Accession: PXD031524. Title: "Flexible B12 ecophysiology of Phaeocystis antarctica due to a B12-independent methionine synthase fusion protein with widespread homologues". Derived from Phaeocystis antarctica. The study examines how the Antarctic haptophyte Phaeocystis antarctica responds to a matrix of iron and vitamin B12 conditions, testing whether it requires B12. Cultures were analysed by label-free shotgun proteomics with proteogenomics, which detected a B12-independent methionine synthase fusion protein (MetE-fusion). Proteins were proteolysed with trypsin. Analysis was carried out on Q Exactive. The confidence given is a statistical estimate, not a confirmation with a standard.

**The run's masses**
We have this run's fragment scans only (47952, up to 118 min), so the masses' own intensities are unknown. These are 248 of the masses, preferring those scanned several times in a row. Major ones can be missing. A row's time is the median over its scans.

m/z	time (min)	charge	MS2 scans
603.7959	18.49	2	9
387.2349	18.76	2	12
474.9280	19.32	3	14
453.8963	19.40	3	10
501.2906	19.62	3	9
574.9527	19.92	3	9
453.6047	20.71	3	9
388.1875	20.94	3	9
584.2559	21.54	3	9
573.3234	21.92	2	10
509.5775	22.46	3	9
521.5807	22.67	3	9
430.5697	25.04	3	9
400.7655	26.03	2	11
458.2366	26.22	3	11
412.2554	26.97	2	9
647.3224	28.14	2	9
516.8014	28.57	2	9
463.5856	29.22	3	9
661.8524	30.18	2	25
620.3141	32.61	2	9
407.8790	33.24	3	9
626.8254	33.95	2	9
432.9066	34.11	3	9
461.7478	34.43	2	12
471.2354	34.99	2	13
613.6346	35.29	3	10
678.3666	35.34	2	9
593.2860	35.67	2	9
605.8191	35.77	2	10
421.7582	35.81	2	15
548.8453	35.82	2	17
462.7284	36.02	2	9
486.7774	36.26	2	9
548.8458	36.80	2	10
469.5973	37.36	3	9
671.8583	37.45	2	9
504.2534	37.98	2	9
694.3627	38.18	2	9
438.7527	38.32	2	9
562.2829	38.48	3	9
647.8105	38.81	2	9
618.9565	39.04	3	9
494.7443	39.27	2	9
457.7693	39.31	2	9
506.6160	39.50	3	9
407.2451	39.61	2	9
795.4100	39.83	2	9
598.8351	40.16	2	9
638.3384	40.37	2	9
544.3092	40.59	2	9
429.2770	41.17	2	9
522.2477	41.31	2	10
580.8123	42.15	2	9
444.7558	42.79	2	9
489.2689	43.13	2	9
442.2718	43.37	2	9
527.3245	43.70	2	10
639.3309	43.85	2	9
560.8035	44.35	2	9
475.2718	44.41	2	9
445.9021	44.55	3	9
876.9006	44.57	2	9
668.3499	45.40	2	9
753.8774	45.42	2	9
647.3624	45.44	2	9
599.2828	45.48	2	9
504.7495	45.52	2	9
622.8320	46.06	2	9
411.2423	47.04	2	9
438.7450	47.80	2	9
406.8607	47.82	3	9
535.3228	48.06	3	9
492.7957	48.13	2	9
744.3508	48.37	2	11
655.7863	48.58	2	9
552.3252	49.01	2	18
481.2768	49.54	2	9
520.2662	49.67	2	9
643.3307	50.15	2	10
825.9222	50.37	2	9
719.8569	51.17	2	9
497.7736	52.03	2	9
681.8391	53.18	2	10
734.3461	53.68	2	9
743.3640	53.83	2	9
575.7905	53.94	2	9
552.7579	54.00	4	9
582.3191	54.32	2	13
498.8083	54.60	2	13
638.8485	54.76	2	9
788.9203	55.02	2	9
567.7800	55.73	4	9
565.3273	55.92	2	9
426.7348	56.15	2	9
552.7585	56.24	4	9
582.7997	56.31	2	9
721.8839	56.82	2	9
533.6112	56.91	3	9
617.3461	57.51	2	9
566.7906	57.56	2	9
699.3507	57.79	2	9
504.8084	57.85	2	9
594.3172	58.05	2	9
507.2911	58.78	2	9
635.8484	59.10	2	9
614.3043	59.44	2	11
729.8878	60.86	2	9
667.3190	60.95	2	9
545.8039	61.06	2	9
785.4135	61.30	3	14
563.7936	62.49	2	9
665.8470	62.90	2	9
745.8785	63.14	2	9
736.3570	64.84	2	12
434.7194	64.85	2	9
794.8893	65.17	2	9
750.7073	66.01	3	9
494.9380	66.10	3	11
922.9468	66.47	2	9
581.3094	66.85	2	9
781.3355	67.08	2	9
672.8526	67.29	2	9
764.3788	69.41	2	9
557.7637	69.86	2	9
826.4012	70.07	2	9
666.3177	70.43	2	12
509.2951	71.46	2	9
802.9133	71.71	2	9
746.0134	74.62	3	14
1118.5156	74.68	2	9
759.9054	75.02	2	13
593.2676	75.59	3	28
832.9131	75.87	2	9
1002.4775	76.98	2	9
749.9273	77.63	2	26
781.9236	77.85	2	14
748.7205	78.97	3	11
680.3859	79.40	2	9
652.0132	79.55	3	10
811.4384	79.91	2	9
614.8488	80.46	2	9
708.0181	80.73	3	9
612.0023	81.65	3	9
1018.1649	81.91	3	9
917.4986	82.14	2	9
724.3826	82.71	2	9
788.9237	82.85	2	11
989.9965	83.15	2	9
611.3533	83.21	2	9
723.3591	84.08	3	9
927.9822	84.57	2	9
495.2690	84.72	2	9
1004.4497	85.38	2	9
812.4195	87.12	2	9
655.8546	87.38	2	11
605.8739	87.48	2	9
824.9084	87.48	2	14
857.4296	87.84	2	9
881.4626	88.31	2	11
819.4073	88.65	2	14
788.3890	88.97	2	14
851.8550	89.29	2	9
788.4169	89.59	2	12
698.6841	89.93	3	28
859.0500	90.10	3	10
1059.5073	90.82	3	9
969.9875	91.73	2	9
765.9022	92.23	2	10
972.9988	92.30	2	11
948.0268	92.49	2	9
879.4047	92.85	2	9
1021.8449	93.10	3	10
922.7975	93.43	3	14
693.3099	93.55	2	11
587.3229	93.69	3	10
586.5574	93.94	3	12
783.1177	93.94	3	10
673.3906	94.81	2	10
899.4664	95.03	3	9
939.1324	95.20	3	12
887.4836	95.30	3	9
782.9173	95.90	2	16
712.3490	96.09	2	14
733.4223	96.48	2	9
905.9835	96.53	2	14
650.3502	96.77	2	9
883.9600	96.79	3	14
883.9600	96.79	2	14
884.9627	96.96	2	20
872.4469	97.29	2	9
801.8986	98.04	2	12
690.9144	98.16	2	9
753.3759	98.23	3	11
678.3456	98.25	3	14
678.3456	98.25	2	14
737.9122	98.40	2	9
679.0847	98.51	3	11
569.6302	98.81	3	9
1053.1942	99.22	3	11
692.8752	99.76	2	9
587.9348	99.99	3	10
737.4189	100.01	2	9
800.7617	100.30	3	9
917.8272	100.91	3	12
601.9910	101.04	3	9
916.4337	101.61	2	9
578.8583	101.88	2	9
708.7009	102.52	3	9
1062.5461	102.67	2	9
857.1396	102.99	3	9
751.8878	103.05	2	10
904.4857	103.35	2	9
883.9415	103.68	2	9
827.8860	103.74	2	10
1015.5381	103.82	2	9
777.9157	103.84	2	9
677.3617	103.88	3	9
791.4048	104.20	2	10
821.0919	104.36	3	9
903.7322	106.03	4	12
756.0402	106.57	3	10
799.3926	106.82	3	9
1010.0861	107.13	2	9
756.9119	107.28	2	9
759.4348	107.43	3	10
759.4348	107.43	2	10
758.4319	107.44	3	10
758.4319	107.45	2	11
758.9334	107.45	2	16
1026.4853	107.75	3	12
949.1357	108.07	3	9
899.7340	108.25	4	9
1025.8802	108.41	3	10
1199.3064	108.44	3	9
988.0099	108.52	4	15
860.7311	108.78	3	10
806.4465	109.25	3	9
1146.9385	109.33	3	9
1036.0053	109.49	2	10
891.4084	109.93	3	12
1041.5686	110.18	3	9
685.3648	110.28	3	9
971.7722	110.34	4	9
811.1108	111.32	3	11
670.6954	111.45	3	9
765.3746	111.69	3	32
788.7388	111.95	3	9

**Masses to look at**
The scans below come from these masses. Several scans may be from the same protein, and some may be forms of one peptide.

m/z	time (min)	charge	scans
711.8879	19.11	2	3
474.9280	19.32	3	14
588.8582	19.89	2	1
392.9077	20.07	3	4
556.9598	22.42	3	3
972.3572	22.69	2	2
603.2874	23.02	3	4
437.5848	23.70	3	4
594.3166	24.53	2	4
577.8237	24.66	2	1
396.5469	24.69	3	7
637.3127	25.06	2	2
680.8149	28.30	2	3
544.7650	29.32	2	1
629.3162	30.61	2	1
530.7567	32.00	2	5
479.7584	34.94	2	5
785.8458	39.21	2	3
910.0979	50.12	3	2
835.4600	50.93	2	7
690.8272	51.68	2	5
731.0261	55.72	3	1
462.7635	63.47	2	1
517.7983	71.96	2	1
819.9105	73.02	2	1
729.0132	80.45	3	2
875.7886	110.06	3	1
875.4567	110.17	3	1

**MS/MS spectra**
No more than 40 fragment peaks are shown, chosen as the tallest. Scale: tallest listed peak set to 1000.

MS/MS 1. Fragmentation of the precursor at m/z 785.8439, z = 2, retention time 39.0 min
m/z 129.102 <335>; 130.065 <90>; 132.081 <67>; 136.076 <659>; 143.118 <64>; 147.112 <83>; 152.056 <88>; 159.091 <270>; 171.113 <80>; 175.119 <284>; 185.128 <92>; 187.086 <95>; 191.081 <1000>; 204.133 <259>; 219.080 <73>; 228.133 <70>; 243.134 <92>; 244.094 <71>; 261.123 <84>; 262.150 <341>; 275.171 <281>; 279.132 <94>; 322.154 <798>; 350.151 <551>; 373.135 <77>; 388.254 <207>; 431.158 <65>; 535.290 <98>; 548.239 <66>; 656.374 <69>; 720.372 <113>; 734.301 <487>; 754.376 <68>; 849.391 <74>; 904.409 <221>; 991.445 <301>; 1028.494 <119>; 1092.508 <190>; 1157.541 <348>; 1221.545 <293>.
What it could be:
#1 YWEDQENAM[Oxidation]LAGK (99%)
What each peak is:
  322.154 a2
  136.076 immonium Y
  350.151 b2
  1157.541 y11-CH4SO
  129.102 y1-H2O
  1221.545 y11
  275.171 y3
  159.091 immonium W
  204.133 y2
  388.254 y4
  1092.508 y10
  1028.494 y10-CH4SO
  720.372 y7
  535.290 y5
  185.128 int(LA)
  147.112 y1
  373.135 int(EDQ)
  219.080 int(AM[Oxidation])
  244.094 int(DQ)
  656.374 y7-CH4SO
  431.158 int(WED)

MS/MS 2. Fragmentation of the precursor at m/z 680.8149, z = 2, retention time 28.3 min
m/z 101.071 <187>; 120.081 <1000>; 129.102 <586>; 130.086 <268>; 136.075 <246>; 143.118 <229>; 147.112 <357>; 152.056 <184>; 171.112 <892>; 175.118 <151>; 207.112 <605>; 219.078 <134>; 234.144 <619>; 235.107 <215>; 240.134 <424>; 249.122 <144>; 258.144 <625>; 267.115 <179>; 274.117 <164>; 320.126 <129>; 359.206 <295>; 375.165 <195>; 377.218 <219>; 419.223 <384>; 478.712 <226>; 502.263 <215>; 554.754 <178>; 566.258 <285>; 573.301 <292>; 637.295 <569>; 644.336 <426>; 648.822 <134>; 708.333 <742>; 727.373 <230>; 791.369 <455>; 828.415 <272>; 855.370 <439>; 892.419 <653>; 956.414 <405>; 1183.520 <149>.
What it could be:
#1 IGSFTM[Oxidation]AAM[Oxidation]GQSK (99%)
What each peak is:
  120.081 immonium F
  171.112 b2
  708.333 y7
  892.419 y9-CH4SO
  258.144 b3
  234.144 y2
  207.112 int(SF-CO)
  129.102 y1-H2O
  637.295 y6
  791.369 y8-CH4SO
  855.370 y8
  644.336 y7-CH4SO
  240.134 b3-H2O
  956.414 y9
  419.223 y4
  147.112 y1
  573.301 y6-CH4SO
  566.258 y5
  130.086 y1-NH3
  143.118 a2
  478.712 y9 2+
  502.263 y5-CH4SO
  235.107 int(SF)
  101.071 immonium Q
  249.122 int(FT)
  219.078 int(M[Oxidation]A)
  320.126 int(TM[Oxidation]A)

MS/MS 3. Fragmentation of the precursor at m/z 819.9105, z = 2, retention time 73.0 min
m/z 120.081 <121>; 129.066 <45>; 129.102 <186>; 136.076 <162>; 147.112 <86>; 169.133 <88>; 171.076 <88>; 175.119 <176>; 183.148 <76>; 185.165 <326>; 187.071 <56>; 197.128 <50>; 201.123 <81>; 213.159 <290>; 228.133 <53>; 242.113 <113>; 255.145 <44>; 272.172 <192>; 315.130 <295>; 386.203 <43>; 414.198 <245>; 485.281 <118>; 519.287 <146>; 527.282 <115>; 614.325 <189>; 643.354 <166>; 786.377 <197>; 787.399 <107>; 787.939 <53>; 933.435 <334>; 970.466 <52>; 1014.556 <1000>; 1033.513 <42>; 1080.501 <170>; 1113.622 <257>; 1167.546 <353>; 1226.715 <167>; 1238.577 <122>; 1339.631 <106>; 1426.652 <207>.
What it could be:
#1 LVSTASFFGDEGGVPR (99%)
What each peak is:
  1167.546 y11
  933.435 y9
  185.165 a2
  213.159 b2
  1426.652 y14
  786.377 y8
  272.172 y2
  614.325 y6
  175.119 y1
  1080.501 y10
  1238.577 y12
  120.081 immonium F
  485.281 y5
  1339.631 y13
  169.133 int(VP-CO)
  187.071 int(EG)
  197.128 int(VP)
  255.145 y2-NH3

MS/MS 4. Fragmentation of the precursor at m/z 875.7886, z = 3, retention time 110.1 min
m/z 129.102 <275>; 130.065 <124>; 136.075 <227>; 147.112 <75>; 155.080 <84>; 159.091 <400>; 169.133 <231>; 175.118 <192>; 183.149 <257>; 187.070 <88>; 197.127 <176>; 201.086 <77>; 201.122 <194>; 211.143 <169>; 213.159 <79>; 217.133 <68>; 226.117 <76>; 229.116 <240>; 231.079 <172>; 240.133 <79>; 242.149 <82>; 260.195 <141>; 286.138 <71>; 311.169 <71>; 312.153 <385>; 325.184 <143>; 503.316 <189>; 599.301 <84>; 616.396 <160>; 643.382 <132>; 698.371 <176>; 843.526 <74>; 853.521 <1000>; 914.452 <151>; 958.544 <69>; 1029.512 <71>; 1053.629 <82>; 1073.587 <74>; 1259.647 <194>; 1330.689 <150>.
What it could be:
#1 EAEGVLVVPVDWAADDDGGILGSVLK as its M+1 isotope (99%)
What each peak is:
  159.091 immonium W
  312.153 int(PVD)
  129.102 y1-H2O
  1259.647 y13
  503.316 y5
  698.371 b7
  616.396 y6
  914.452 y18 2+
  1330.689 y14
  260.195 y2
  599.301 b6
  201.086 b2
  147.112 y1
  1073.587 y11
  843.526 y9
  286.138 int(EGV)
  958.544 y10

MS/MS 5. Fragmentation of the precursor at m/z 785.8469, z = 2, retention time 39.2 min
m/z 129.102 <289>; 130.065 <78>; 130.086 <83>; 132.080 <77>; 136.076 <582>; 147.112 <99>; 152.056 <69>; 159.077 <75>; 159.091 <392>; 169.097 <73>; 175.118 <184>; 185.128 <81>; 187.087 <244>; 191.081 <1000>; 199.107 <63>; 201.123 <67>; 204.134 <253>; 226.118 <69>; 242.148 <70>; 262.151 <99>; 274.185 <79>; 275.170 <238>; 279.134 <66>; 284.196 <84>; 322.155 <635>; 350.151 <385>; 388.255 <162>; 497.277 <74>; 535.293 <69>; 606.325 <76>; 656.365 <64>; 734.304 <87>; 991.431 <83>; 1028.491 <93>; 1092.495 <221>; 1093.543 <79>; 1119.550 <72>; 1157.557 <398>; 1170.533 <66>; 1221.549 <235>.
The same precursor as scan 1 and at about the same time. Recurring here: that scan's b2, y1, y2, y3, y4, y5, y10 and y11.
What it could be:
#1 YWEDQENAM[Oxidation]LAGK (99%)
What each peak is:
  322.155 a2
  136.076 immonium Y
  159.091 immonium W
  350.151 b2
  129.102 y1-H2O
  204.134 y2
  275.170 y3
  1221.549 y11
  1092.495 y10
  388.255 y4
  147.112 y1
  130.086 y1-NH3
  185.128 int(LA)
  606.325 y6
  242.148 int(LAG)
  535.293 y5

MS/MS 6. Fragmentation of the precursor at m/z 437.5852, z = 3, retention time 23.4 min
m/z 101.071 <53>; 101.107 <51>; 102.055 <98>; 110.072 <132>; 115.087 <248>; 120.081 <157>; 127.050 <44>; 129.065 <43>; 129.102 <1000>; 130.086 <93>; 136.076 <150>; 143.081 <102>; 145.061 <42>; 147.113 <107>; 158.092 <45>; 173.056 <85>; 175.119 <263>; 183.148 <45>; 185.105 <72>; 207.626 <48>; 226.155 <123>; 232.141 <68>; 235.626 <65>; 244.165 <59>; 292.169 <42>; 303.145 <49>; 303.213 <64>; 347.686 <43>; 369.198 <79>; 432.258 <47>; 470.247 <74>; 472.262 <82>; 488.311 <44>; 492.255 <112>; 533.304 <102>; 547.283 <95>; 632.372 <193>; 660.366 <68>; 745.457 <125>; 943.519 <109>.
What it could be:
#1 AAPKPSVLDEKR (99%)
What each peak is:
  175.119 y1
  115.087 a2
  943.519 y8
  143.081 b2
  102.055 immonium E
  547.283 y4
  472.262 y8 2+
  660.366 y5
  303.213 y2
  101.107 immonium K
  207.626 y3-H2O 2+
  432.258 y3
  158.092 y1-NH3

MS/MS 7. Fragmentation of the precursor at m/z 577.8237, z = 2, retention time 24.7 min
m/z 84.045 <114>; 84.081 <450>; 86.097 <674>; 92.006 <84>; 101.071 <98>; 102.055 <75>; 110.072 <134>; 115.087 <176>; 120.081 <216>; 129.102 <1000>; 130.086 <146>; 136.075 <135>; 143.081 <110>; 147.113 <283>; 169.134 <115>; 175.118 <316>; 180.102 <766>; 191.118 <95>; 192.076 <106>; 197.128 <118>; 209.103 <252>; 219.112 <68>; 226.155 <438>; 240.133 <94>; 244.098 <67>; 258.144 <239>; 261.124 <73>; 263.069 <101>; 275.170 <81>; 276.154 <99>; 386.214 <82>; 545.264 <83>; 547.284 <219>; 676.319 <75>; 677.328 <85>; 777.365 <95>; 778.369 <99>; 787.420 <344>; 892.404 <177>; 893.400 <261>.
Against scan 6, this peptide measures about 156.10 Da lighter. The peaks in common include scan 6's b2. Shifted by that mass: that scan's y2 to 147.113 (y1 here), y3 to 276.154 (y2 here), y8 to 787.420 (y7 here).
What it could be:
#1 AAPKPSVLDEK (99%)
What each peak is:
  129.102 y1-H2O
  86.097 immonium L/I
  84.081 immonium K-NH3
  787.420 y7
  147.113 y1
  258.144 y2-H2O
  115.087 a2
  130.086 y1-NH3
  84.045 immonium E-H2O
  143.081 b2
  276.154 y2
  240.133 b3
  102.055 immonium E

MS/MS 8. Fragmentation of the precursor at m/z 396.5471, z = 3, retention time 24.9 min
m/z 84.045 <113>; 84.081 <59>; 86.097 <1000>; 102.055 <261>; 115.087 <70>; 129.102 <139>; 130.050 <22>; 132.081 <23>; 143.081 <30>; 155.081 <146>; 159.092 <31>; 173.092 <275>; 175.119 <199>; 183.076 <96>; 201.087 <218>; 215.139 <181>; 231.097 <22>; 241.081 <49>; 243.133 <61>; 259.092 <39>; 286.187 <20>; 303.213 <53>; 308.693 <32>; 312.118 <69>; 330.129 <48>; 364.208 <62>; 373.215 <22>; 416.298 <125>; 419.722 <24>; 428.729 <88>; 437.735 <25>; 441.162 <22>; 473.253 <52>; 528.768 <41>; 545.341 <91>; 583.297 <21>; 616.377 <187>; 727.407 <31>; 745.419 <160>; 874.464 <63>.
What it could be:
#1 IEAEEAELKR (99%)
What each peak is:
  86.097 immonium L/I
  173.092 int(EA-CO)
  102.055 immonium E
  201.087 int(EA)
  175.119 y1
  616.377 y5
  215.139 a2
  745.419 y6
  416.298 y3
  84.045 immonium E-H2O
  183.076 int(EA-H2O)
  545.341 y4
  428.729 y7-H2O 2+
  312.118 int(EAE-H2O)
  874.464 y7
  364.208 y6-H2O 2+
  243.133 b2
  84.081 immonium K-NH3
  303.213 y2
  473.253 y8 2+
  241.081 int(EE-H2O)
  330.129 int(EAE)
  528.768 y9-H2O 2+
  259.092 int(EE)
  308.693 y5 2+
  727.407 y6-H2O
  437.735 y7 2+
  231.097 int(EE-CO)
  373.215 y6 2+
  286.187 y2-NH3

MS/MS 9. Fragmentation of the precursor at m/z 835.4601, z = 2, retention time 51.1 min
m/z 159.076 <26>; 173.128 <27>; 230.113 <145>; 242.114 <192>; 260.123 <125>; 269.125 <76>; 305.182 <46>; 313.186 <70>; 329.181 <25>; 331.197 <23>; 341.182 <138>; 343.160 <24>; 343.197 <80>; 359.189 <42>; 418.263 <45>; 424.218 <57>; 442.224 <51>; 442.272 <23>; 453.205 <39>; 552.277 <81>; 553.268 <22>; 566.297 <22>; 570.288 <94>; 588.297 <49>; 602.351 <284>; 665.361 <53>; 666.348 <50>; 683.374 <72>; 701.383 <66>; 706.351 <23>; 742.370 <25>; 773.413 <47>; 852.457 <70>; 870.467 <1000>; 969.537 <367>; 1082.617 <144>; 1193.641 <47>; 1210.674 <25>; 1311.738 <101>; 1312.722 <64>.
What it could be:
#1 TGTVTQIVPGNPSLGTK (99%)
What each peak is:
  870.467 y9
  969.537 y10
  602.351 y6
  242.114 b3-H2O
  230.113 int(TQ)
  1082.617 y11
  341.182 b4-H2O
  260.123 b3
  1311.738 y13
  570.288 b6-H2O
  343.197 int(TQI)
  269.125 int(PGN)
  683.374 b7-H2O
  852.457 y9-H2O
  701.383 b7
  442.224 b5-H2O
  588.297 b6
  1193.641 y12-NH3
  773.413 y8
  305.182 y3
  418.263 y4
  359.189 b4
  453.205 int(PGNPS)
  159.076 b2
  329.181 int(VTQ)
  1210.674 y12
  331.197 a4

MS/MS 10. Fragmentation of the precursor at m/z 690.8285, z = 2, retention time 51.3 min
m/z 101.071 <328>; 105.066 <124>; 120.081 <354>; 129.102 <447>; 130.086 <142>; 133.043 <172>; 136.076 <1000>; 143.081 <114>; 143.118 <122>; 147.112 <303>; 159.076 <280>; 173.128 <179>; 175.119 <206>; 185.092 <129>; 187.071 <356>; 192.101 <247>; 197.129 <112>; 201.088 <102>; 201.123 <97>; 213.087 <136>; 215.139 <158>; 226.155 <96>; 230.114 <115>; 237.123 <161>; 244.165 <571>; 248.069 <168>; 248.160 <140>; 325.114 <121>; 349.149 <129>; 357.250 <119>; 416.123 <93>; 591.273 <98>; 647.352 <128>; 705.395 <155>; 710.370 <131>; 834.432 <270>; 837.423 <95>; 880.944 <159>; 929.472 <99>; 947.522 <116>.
What it could be:
#1 DASC[Carbamidomethyl]IEGYQLPK (99%)
What each peak is:
  136.076 immonium Y
  244.165 y2
  129.102 y1-H2O
  187.071 b2
  101.071 immonium Q
  147.112 y1
  159.076 a2
  834.432 y7
  133.043 immonium C(cam)
  248.069 int(SC[Carbamidomethyl])
  705.395 y6
  130.086 y1-NH3
  349.149 int(GYQ)
  357.250 y3
  947.522 y8
  226.155 y2-H2O
  416.123 b4-H2O

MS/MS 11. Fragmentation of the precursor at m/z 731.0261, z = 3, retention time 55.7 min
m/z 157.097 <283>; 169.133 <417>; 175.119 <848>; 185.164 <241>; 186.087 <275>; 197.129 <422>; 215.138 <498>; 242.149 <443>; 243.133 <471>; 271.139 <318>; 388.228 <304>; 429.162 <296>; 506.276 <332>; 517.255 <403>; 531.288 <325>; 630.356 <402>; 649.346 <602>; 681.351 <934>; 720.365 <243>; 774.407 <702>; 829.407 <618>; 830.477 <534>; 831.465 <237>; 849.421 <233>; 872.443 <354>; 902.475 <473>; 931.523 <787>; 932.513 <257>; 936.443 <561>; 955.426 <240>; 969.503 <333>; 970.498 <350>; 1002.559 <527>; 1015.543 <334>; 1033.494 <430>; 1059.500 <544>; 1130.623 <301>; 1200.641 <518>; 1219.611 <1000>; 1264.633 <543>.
What it could be:
#1 GVNLTSKDEDVPSEDVAM[Oxidation]LR (90%)
What each peak is:
  175.119 y1
  936.443 y8
  1059.500 b10
  1033.494 y9
  517.255 y9 2+
  872.443 y8-CH4SO
  970.498 y9-CH4SO 13C
  969.503 y9-CH4SO
  506.276 y4
  271.139 b3
  429.162 int(PSED)
  157.097 b2
  720.365 y6
  849.421 y7

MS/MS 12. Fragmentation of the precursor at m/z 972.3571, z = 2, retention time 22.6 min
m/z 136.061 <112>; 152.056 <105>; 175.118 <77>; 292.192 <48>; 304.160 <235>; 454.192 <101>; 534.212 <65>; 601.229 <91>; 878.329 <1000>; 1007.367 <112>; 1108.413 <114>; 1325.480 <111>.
What it could be:
#1 ELNDM[Oxidation]GC[Carbamidomethyl]TEPC[Carbamidomethyl]SDDER (90%)
What each peak is:
  878.329 y7
  304.160 y2
  1108.413 y9
  1007.367 y8
  1325.480 y11
  454.192 b4-H2O
  601.229 b5-H2O
  175.118 y1
  534.212 y4

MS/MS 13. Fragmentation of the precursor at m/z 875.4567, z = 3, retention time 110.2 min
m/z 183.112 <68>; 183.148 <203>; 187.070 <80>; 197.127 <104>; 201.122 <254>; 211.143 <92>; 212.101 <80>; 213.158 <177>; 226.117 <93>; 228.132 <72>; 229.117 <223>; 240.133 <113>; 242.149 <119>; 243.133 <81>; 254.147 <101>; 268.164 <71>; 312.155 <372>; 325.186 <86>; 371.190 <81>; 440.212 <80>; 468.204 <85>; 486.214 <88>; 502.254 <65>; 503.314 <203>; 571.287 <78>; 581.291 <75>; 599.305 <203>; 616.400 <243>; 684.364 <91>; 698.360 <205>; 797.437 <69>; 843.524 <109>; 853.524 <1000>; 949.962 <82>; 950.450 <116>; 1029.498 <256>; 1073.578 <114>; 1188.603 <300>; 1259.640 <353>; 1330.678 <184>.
What it could be:
#1 EAEGVLVVPVDWAADDDGGILGSVLK (90%)
What each peak is:
  312.155 int(PVD)
  1259.640 y13
  1188.603 y12
  616.400 y6
  698.360 b7
  503.314 y5
  599.305 b6
  1330.678 y14
  1073.578 y11
  843.524 y9
  486.214 b5
  468.204 b5-H2O
  581.291 b6-H2O
  228.132 int(GGI)
  797.437 b8

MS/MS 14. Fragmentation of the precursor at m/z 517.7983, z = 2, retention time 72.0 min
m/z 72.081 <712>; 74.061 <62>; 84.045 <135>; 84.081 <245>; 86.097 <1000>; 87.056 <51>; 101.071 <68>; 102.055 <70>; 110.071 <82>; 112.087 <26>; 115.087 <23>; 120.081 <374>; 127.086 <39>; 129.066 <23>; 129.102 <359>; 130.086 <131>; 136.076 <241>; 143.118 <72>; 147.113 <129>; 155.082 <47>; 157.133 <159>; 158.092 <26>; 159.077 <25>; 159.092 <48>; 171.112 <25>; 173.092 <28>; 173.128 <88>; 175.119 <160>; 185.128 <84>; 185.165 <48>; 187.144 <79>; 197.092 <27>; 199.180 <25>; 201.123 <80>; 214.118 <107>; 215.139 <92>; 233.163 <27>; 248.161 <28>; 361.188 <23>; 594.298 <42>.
What it could be:
#1 VNFIELATK (95%)
What each peak is:
  86.097 immonium L/I
  72.081 immonium V
  120.081 immonium F
  129.102 y1-H2O
  84.081 immonium K-NH3
  157.133 int(LA-CO)
  84.045 immonium E-H2O
  130.086 y1-NH3
  147.113 y1
  214.118 b2
  185.128 int(LA)
  102.055 immonium E
  74.061 immonium T
  87.056 immonium N
  155.082 int(AT-H2O)
  173.092 int(AT)
  248.161 y2
  197.092 b2-NH3
  361.188 b3

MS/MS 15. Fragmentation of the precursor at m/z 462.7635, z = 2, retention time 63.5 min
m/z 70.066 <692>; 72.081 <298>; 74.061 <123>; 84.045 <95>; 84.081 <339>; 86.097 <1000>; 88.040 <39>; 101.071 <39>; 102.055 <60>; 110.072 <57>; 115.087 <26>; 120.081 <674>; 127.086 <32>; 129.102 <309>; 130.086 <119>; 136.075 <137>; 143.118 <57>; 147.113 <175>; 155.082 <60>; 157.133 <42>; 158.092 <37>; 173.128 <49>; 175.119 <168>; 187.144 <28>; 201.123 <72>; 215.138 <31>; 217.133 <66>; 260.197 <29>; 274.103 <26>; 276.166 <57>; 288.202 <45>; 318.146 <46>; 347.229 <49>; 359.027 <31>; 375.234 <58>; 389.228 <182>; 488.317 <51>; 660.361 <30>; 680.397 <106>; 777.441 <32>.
What it could be:
#1 FPGYLSIK (99%)
What each peak is:
  86.097 immonium L/I
  70.066 immonium P
  120.081 immonium F
  84.081 immonium K-NH3
  129.102 y1-H2O
  389.228 y7 2+
  147.113 y1
  136.075 immonium Y
  130.086 y1-NH3
  680.397 y6
  201.123 int(LS)
  217.133 a2
  155.082 int(PG)
  347.229 y3
  173.128 int(LS-CO)
  318.146 int(PGY)
  127.086 int(PG-CO)
  260.197 y2

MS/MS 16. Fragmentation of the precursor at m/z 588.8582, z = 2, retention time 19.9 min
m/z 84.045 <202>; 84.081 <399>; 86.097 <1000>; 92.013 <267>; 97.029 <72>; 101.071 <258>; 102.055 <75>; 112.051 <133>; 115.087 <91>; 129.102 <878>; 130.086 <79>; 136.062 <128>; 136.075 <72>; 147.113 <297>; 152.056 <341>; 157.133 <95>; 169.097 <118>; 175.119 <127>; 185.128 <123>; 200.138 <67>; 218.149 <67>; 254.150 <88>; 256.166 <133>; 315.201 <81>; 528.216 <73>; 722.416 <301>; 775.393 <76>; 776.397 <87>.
What it could be:
#1 ALAAKPAAPAPAK (99%)
What each peak is:
  86.097 immonium L/I
  129.102 y1-H2O
  84.081 immonium K-NH3
  722.416 y8
  147.113 y1
  256.166 b3
  185.128 b2
  157.133 a2
  315.201 y3
  130.086 y1-NH3
  218.149 y2
  200.138 y2-H2O

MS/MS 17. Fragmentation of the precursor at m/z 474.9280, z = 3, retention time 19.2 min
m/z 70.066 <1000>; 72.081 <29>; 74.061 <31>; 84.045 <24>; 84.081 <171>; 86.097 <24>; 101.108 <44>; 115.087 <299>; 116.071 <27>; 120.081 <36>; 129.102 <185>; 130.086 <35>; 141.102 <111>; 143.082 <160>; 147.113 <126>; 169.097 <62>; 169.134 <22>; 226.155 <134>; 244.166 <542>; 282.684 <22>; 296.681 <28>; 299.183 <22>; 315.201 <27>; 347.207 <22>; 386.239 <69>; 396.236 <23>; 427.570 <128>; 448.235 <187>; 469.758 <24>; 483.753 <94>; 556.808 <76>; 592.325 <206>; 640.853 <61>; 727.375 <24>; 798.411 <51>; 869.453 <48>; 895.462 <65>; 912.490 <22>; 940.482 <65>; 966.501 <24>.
What it could be:
#1 AAPAARPVTSDAAPK (99%)
What each peak is:
  70.066 immonium P
  244.166 y2
  115.087 a2
  592.325 y12 2+
  129.102 y1-H2O
  84.081 immonium K-NH3
  143.082 b2
  226.155 y2-H2O
  427.570 y13 3+
  147.113 y1
  141.102 int(AP-CO)
  556.808 y11 2+
  386.239 y4
  169.097 int(AP)
  640.853 y13 2+
  101.108 immonium K
  130.086 y1-NH3
  74.061 y1 2+
  72.081 immonium V
  315.201 y3
  396.236 int(PAAR)
  299.183 int(AAR)

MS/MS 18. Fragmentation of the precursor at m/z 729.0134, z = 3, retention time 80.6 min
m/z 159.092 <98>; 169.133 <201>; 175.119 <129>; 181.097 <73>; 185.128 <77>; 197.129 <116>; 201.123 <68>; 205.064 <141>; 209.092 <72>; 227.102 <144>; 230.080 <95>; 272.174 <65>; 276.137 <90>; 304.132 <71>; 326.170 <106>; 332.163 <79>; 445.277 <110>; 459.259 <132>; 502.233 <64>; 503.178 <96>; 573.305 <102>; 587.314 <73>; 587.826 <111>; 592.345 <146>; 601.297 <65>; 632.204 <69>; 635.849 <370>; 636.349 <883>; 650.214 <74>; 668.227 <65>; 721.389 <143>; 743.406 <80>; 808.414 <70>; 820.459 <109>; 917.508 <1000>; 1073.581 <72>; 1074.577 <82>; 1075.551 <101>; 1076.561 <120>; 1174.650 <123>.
What it could be: unidentified

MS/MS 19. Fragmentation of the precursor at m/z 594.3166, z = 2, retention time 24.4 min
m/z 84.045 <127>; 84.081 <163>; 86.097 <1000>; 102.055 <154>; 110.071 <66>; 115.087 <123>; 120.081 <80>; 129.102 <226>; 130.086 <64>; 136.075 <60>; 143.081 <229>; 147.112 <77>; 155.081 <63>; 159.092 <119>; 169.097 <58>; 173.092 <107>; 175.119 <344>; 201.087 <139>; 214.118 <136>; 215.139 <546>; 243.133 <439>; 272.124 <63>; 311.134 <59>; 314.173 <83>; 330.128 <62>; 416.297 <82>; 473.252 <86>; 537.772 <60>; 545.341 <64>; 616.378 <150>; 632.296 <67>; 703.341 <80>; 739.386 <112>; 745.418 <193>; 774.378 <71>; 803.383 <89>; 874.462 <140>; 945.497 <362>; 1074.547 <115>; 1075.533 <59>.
Same neutral mass as scan 8, in a different charge state and at about the same time. The peaks in common include that scan's b2, y1, y3, y4, y5, y6, y7 and y8 2+.
What it could be:
#1 IEAEEAELKR (99%)
What each peak is:
  86.097 immonium L/I
  215.139 a2
  243.133 b2
  945.497 y8
  175.119 y1
  745.418 y6
  84.081 immonium K-NH3
  102.055 immonium E
  616.378 y5
  874.462 y7
  201.087 int(EA)
  84.045 immonium E-H2O
  1074.547 y9
  173.092 int(EA-CO)
  473.252 y8 2+
  314.173 b3
  416.297 y3
  545.341 y4
  330.128 int(EAE)
  537.772 y9 2+

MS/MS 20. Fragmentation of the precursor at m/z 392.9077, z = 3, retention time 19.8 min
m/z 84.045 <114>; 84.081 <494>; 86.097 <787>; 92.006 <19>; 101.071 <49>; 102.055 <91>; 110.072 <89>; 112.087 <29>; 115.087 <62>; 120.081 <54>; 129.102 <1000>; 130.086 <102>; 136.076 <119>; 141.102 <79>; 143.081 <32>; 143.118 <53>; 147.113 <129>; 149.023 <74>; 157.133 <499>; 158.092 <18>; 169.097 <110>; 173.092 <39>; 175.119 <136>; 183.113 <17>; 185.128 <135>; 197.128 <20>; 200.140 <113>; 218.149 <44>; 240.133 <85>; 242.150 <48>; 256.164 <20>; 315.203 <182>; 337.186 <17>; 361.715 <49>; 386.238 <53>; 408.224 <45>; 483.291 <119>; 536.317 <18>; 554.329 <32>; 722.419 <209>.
Same neutral mass as scan 16, in a different charge state and at about the same time. The peaks in common include scan 16's b2, b3, y1, y2, y3 and y8.
What it could be:
#1 ALAAKPAAPAPAK (99%)
What each peak is:
  129.102 y1-H2O
  86.097 immonium L/I
  157.133 a2
  84.081 immonium K-NH3
  722.419 y8
  315.203 y3
  185.128 b2
  147.113 y1
  483.291 y5
  200.140 y2-H2O
  169.097 int(PA)
  130.086 y1-NH3
  240.133 int(PAA)
  141.102 int(PA-CO)
  115.087 int(AA-CO)
  386.238 y4
  361.715 y8 2+
  242.150 y5 2+
  408.224 int(PAAPA)
  218.149 y2
  143.081 int(AA)
  554.329 y6
  256.164 b3
  337.186 int(PAAP)

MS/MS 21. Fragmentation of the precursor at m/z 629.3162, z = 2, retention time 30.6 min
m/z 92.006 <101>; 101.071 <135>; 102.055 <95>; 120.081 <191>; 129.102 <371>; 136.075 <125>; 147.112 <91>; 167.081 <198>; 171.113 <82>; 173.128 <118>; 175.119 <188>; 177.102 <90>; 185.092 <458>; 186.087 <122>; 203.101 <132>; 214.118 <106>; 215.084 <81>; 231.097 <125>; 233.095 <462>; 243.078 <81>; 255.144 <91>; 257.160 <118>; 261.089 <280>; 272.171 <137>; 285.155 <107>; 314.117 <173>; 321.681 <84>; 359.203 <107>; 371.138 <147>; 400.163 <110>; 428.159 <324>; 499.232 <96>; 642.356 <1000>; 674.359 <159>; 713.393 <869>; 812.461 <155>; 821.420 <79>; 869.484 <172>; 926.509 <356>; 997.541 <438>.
What it could be:
#1 EMAGGVAPSVSPR (99%)
What each peak is:
  642.356 y6
  713.393 y7
  233.095 a2
  185.092 int(PS)
  997.541 y11
  926.509 y10
  428.159 b5-H2O
  261.089 b2
  167.081 int(PS-H2O)
  175.119 y1
  314.117 b3-H2O
  869.484 y9
  812.461 y8
  371.138 b4-H2O
  272.171 y2
  186.087 int(AGG)
  359.203 y3
  285.155 int(AGGV)
  214.118 int(GGV)
  102.055 a1
  255.144 y2-NH3
  321.681 y6 2+
  171.113 int(VA)
  243.078 b2-H2O

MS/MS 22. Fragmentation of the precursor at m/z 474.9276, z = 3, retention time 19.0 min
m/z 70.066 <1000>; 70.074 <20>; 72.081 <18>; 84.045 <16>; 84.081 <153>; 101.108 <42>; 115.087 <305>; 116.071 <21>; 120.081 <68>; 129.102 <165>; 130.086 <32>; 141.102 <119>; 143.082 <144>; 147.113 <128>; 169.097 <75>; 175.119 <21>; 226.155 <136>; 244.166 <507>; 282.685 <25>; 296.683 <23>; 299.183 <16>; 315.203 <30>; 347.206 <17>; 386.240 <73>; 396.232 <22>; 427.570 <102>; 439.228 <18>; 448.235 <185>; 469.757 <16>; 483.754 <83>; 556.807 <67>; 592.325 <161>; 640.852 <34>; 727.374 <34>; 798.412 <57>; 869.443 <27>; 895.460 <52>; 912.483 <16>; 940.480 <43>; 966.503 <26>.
The same precursor as scan 17 and at about the same time. Shared peaks include that scan's y1, y2, y3, y4, y11 2+, y12 2+, y13 2+ and y13 3+.
What it could be:
#1 AAPAARPVTSDAAPK (99%)
What each peak is:
  70.066 immonium P
  244.166 y2
  115.087 a2
  129.102 y1-H2O
  592.325 y12 2+
  84.081 immonium K-NH3
  143.082 b2
  226.155 y2-H2O
  147.113 y1
  141.102 int(AP-CO)
  427.570 y13 3+
  169.097 int(AP)
  386.240 y4
  556.807 y11 2+
  101.108 immonium K
  640.852 y13 2+
  130.086 y1-NH3
  315.203 y3
  396.232 int(PAAR)
  72.081 immonium V
  299.183 int(AAR)

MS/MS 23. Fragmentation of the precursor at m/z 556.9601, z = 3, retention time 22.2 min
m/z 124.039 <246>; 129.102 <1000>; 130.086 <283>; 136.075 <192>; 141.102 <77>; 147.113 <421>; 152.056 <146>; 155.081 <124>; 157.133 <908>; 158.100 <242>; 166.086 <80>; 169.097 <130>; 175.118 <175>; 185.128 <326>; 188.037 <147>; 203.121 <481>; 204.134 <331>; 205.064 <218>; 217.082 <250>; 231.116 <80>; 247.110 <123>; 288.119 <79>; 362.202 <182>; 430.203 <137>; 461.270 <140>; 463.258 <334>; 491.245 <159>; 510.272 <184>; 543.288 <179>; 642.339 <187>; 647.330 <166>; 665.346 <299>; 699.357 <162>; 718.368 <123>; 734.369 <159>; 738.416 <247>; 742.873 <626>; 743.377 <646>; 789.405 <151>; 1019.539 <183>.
What it could be:
#1 ALSNGARPGSPAVESAGK (90%)
What each peak is:
  129.102 y1-H2O
  157.133 a2
  743.377 y16 2+ 13C
  742.873 y16 2+
  147.113 y1
  204.134 y2
  185.128 b2
  130.086 y1-NH3
  642.339 y14 2+
  362.202 y4
  699.357 y15 2+
  734.369 y16-NH3 2+
  491.245 y5
  288.119 int(ESA)

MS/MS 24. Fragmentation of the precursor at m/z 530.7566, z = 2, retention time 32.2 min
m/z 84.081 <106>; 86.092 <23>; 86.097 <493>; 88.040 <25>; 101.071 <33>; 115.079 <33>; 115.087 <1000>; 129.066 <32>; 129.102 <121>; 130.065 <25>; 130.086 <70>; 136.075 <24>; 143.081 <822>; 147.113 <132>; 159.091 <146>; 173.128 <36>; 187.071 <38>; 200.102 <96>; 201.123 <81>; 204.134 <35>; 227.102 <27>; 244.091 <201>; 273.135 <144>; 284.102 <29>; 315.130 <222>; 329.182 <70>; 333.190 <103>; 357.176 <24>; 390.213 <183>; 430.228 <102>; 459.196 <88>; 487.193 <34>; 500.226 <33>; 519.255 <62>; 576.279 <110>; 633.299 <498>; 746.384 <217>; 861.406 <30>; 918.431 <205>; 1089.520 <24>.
What it could be:
#1 AAGDIGGEGWK (99%)
What each peak is:
  115.087 a2
  143.081 b2
  633.299 y6
  86.097 immonium L/I
  315.130 b4
  746.384 y7
  918.431 y9
  244.091 int(AGD)
  390.213 y3
  159.091 immonium W
  147.113 y1
  129.102 y1-H2O
  576.279 y5
  84.081 immonium K-NH3
  333.190 y2
  200.102 b3
  130.086 y1-NH3
  519.255 y4
  187.071 int(GE)
  101.071 int(AG-CO)
  129.066 int(AG)
  861.406 y8
  88.040 immonium D
  357.176 int(AGDI)

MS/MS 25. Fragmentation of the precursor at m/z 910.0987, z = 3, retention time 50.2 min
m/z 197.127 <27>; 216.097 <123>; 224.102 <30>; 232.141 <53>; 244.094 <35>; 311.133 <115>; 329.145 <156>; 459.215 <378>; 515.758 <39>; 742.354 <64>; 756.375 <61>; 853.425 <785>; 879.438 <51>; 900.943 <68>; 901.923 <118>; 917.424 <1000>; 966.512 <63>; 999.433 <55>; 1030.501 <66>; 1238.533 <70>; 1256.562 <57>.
What it could be:
#1 SGPSPPM[Oxidation]QSNLGSVGASQLPGGGM[Oxidation]GGGVGR (60%)
What each peak is:
  917.424 y11
  853.425 y11-CH4SO
  459.215 y11 2+
  329.145 b4
  216.097 int(QS)
  311.133 b4-H2O
  1238.533 b13-H2O
  1030.501 y12
  966.512 y12-CH4SO
  756.375 y10-CH4SO
  1256.562 b13
  999.433 b10
  232.141 y2
  515.758 y12 2+
  224.102 b3-H2O

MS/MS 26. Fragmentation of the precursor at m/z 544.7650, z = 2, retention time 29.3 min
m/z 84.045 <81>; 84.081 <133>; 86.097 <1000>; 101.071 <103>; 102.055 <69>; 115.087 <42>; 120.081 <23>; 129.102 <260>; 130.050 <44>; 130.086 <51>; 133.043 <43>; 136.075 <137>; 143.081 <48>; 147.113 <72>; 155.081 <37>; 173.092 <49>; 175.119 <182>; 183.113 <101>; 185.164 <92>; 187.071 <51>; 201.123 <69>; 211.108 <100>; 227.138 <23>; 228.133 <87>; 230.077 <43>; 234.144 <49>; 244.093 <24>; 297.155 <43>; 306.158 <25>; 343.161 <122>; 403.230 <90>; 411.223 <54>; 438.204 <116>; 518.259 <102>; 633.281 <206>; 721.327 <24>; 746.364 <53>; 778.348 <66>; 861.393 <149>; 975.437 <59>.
What it could be:
#1 LNDIDDVER (99%)
What each peak is:
  86.097 immonium L/I
  633.281 y5
  175.119 y1
  861.393 y7
  343.161 b3
  518.259 y4
  211.108 b2-NH3
  403.230 y3
  228.133 b2
  84.045 immonium E-H2O
  102.055 immonium E
  975.437 y8
  746.364 y6
  230.077 int(ND)

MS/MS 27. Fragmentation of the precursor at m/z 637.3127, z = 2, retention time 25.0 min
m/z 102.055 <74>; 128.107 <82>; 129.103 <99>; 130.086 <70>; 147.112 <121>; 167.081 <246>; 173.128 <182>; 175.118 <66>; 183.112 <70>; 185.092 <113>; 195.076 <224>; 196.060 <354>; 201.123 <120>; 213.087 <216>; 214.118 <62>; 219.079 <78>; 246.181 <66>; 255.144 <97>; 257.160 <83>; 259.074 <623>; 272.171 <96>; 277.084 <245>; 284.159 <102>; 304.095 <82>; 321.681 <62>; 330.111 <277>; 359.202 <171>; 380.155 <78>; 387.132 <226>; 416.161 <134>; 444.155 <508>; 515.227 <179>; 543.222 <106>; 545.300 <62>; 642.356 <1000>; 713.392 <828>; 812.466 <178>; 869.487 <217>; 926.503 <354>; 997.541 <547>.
Against scan 21, the neutral mass is about 15.99 Da heavier. Recurring here: that scan's y3, y6, y6 2+, y7, y8, y9, y10 and y11. Shifted by that mass: scan 21's b2 to 277.084.
What it could be:
#1 EM[Oxidation]AGGVAPSVSPR (99%)
What each peak is:
  642.356 y6
  713.392 y7
  259.074 b2-H2O
  997.541 y11
  444.155 b5-H2O
  926.503 y10
  330.111 b3-H2O
  167.081 int(PS-H2O)
  277.084 b2
  387.132 b4-H2O
  869.487 y9
  213.087 b2-CH4SO
  812.466 y8
  359.202 y3
  185.092 int(PS)
  543.222 b6-H2O
  284.159 int(PSV)
  255.144 y2-NH3
  272.171 y2
  219.079 int(M[Oxidation]A)
  102.055 a1
  175.118 y1
  214.118 int(GGV)
  321.681 y6 2+
  545.300 y5

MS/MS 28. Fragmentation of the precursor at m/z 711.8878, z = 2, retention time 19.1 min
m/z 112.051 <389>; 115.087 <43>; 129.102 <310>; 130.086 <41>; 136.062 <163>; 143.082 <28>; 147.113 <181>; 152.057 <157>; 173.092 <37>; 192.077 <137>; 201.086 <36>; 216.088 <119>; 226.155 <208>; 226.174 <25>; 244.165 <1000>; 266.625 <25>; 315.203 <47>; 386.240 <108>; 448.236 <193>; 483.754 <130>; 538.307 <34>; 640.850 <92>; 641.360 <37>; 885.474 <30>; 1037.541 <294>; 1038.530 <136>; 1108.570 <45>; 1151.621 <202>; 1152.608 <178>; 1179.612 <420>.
The same neutral mass as scan 22, in a different charge state and at about the same time. Shared peaks include that scan's b2, y1, y2, y3, y4 and y13 2+.
What it could be:
#1 AAPAARPVTSDAAPK (90%)
What each peak is:
  244.165 y2
  1179.612 b13
  129.102 y1-H2O
  1037.541 b11
  226.155 y2-H2O
  1151.621 a13
  147.113 y1
  386.240 y4
  640.850 y13 2+
  315.203 y3
  1108.570 b12
  115.087 a2
  130.086 y1-NH3
  538.307 b6
  885.474 y9
  143.082 b2

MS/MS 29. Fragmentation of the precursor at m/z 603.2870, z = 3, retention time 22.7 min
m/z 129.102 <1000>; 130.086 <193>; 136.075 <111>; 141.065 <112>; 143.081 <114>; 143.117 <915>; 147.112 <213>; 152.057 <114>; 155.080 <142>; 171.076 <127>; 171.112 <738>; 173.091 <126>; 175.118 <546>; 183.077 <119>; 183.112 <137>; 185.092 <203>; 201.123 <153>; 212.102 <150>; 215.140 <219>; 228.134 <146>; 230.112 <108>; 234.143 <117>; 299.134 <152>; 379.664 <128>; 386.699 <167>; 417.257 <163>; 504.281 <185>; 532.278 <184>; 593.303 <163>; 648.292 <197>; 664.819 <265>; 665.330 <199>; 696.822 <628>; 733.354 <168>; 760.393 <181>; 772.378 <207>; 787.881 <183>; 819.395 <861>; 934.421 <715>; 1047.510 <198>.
What it could be:
#1 VAGTSPTM[Oxidation]IDSAEDRNK (99%)
What each peak is:
  129.102 y1-H2O
  143.117 a2
  819.395 y7
  171.112 b2
  934.421 y8
  696.822 y12 2+
  664.819 y12-CH4SO 2+
  147.112 y1
  185.092 int(SP)
  1047.510 y9
  648.292 y11 2+
  130.086 y1-NH3
  532.278 y4
  417.257 y3
  212.102 int(AGT-H2O)
  228.134 b3
  230.112 int(AGT)

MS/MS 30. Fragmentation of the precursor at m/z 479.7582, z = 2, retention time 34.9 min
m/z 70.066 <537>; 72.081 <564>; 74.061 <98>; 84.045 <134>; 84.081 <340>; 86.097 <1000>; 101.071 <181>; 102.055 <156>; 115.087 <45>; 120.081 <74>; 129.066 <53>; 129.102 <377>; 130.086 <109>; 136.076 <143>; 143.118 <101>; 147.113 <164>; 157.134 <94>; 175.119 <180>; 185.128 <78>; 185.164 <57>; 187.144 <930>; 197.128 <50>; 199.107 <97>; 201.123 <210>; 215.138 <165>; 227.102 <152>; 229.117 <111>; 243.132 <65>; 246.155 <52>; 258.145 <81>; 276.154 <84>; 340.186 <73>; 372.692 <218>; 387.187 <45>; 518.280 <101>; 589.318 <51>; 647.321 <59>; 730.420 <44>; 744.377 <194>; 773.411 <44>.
What it could be:
#1 TLPELEEK (99%)
What each peak is:
  86.097 immonium L/I
  187.144 a2
  70.066 immonium P
  129.102 y1-H2O
  84.081 immonium K-NH3
  372.692 y6 2+
  744.377 y6
  215.138 b2
  147.113 y1
  102.055 immonium E
  227.102 int(PE)
  84.045 immonium E-H2O
  130.086 y1-NH3
  518.280 y4
  74.061 a1
  199.107 int(PE-CO)
  276.154 y2
  258.145 y2-H2O
  340.186 int(LPE)
  243.132 int(EL)
  647.321 y5
  197.128 b2-H2O
  387.187 y3-H2O

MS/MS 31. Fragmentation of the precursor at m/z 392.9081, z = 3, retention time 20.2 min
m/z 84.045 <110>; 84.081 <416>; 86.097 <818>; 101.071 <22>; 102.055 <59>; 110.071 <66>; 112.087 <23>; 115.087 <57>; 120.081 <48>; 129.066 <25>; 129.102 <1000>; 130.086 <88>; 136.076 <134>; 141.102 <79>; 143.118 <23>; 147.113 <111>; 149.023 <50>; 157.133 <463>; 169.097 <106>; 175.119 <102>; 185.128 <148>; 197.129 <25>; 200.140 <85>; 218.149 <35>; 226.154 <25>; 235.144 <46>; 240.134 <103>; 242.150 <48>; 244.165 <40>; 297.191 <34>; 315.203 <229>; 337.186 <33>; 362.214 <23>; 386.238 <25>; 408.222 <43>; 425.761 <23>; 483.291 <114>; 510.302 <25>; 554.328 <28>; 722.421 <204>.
Same neutral mass as scan 16, at another charge and at about the same time. Recurring here: that scan's b2, y1, y2, y3 and y8.
What it could be:
#1 ALAAKPAAPAPAK (99%)
What each peak is:
  129.102 y1-H2O
  86.097 immonium L/I
  157.133 a2
  84.081 immonium K-NH3
  315.203 y3
  722.421 y8
  185.128 b2
  483.291 y5
  147.113 y1
  169.097 int(PA)
  240.134 int(PAA)
  130.086 y1-NH3
  200.140 y2-H2O
  141.102 int(PA-CO)
  242.150 y5 2+
  408.222 int(PAAPA)
  218.149 y2
  297.191 y3-H2O
  337.186 int(PAAP)
  554.328 y6
  386.238 y4
  226.154 int(KP)
  425.761 y9 2+

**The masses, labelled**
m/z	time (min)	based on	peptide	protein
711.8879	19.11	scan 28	AAPAARPVTSDAAPK	KOW domain-containing protein (A0A7S0NCA2)
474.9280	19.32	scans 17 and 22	AAPAARPVTSDAAPK	KOW domain-containing protein (A0A7S0NCA2)
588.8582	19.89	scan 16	ALAAKPAAPAPAK	KOW domain-containing protein (A0A7S0NCA2)
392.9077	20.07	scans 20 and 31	ALAAKPAAPAPAK	KOW domain-containing protein (A0A7S0NCA2)
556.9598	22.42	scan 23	ALSNGARPGSPAVESAGK	Uncharacterized protein (A0A7S0ERJ9)
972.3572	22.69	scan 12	ELNDM[Oxidation]GC[Carbamidomethyl]TEPC[Carbamidomethyl]SDDER	Uncharacterized protein (A0A7S0HZF2)
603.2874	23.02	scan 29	VAGTSPTM[Oxidation]IDSAEDRNK	a variant or close relative of carbamoyl-phosphate synthase (ammonia) (A0A7S0E0L7)
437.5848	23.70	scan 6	AAPKPSVLDEKR	KOW domain-containing protein (A0A7S0NCA2)
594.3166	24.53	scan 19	IEAEEAELKR	KOW domain-containing protein (A0A7S0NCA2)
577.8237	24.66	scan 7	AAPKPSVLDEK	KOW domain-containing protein (A0A7S0NCA2)
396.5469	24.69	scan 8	IEAEEAELKR	KOW domain-containing protein (A0A7S0NCA2)
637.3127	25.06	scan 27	EM[Oxidation]AGGVAPSVSPR	KOW domain-containing protein (A0A7S0NCA2)
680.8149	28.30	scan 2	IGSFTM[Oxidation]AAM[Oxidation]GQSK	magnesium chelatase (A0A6T7T859)
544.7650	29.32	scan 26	LNDIDDVER	inorganic diphosphatase (A0A7S0HZZ9)
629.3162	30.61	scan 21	EMAGGVAPSVSPR	KOW domain-containing protein (A0A7S0NCA2)
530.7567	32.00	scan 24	AAGDIGGEGWK	Chlorophyll a-b binding protein, chloroplastic (A0A7S0EI72)
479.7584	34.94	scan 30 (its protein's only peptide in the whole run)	TLPELEEK	Electron transfer flavoprotein alpha/beta-subunit N-terminal domain-containing protein (A0A7S0F3M5) (rests on one peptide)
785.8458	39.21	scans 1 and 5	YWEDQENAM[Oxidation]LAGK	Alpha/beta hydrolase (A0A7S0E5S1)
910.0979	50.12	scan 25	SGPSPPM[Oxidation]QSNLGSVGASQLPGGGM[Oxidation]GGGVGR (uncertain)	inorganic diphosphatase (A0A7S0HZZ9), if the peptide is right
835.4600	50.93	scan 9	TGTVTQIVPGNPSLGTK	KOW domain-containing protein (A0A7S0NCA2)
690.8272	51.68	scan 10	DASC[Carbamidomethyl]IEGYQLPK	40S ribosomal protein S26 (A0A7S0HCR9)
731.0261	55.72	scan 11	GVNLTSKDEDVPSEDVAM[Oxidation]LR	inorganic diphosphatase (A0A7S0HZZ9)
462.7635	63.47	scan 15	FPGYLSIK	Chlorophyll a-b binding protein, chloroplastic (A0A7S0EI72)
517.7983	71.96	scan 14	VNFIELATK	carbamoyl-phosphate synthase (ammonia) (A0A7S0E0L7)
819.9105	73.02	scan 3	LVSTASFFGDEGGVPR	inorganic diphosphatase (A0A7S0HZZ9)
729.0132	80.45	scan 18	unassigned	-
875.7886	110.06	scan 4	EAEGVLVVPVDWAADDDGGILGSVLK as its M+1 isotope	Alpha/beta hydrolase (A0A7S0E5S1)
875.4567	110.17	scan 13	EAEGVLVVPVDWAADDDGGILGSVLK	Alpha/beta hydrolase (A0A7S0E5S1)

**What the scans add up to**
- Scans 1, 4, 5 and 13: 2 peptides of Alpha/beta hydrolase (PANT1444_LOCUS3322, A0A7S0E5S1). These scans cover residues 136-161 and 176-188 of its 420 residues.
- Scans 3, 11 and 26: 3 peptides of inorganic diphosphatase (PANT1444_LOCUS18745, A0A7S0HZZ9). These scans cover residues 79-94, 125-144 and 404-412 of its 441 residues. Scan 25 may belong here too.
- Scans 6, 7, 8, 9, 16, 17, 19, 20, 21, 22, 27, 28 and 31: 7 peptides of KOW domain-containing protein (PANT1444_LOCUS18016, A0A7S0NCA2). These scans cover residues 94-108, 158-167, 189-201, 270-281, 292-304 and 343-359 of its 382 residues.
- Scans 14 and 29: 2 peptides of carbamoyl-phosphate synthase (ammonia) (PANT1444_LOCUS1859, A0A7S0E0L7) or of its close relatives.
- Scans 15 and 24: 2 peptides of Chlorophyll a-b binding protein, chloroplastic (PANT1444_LOCUS9090, A0A7S0EI72). These scans cover residues 23-30 and 83-93 of its 161 residues.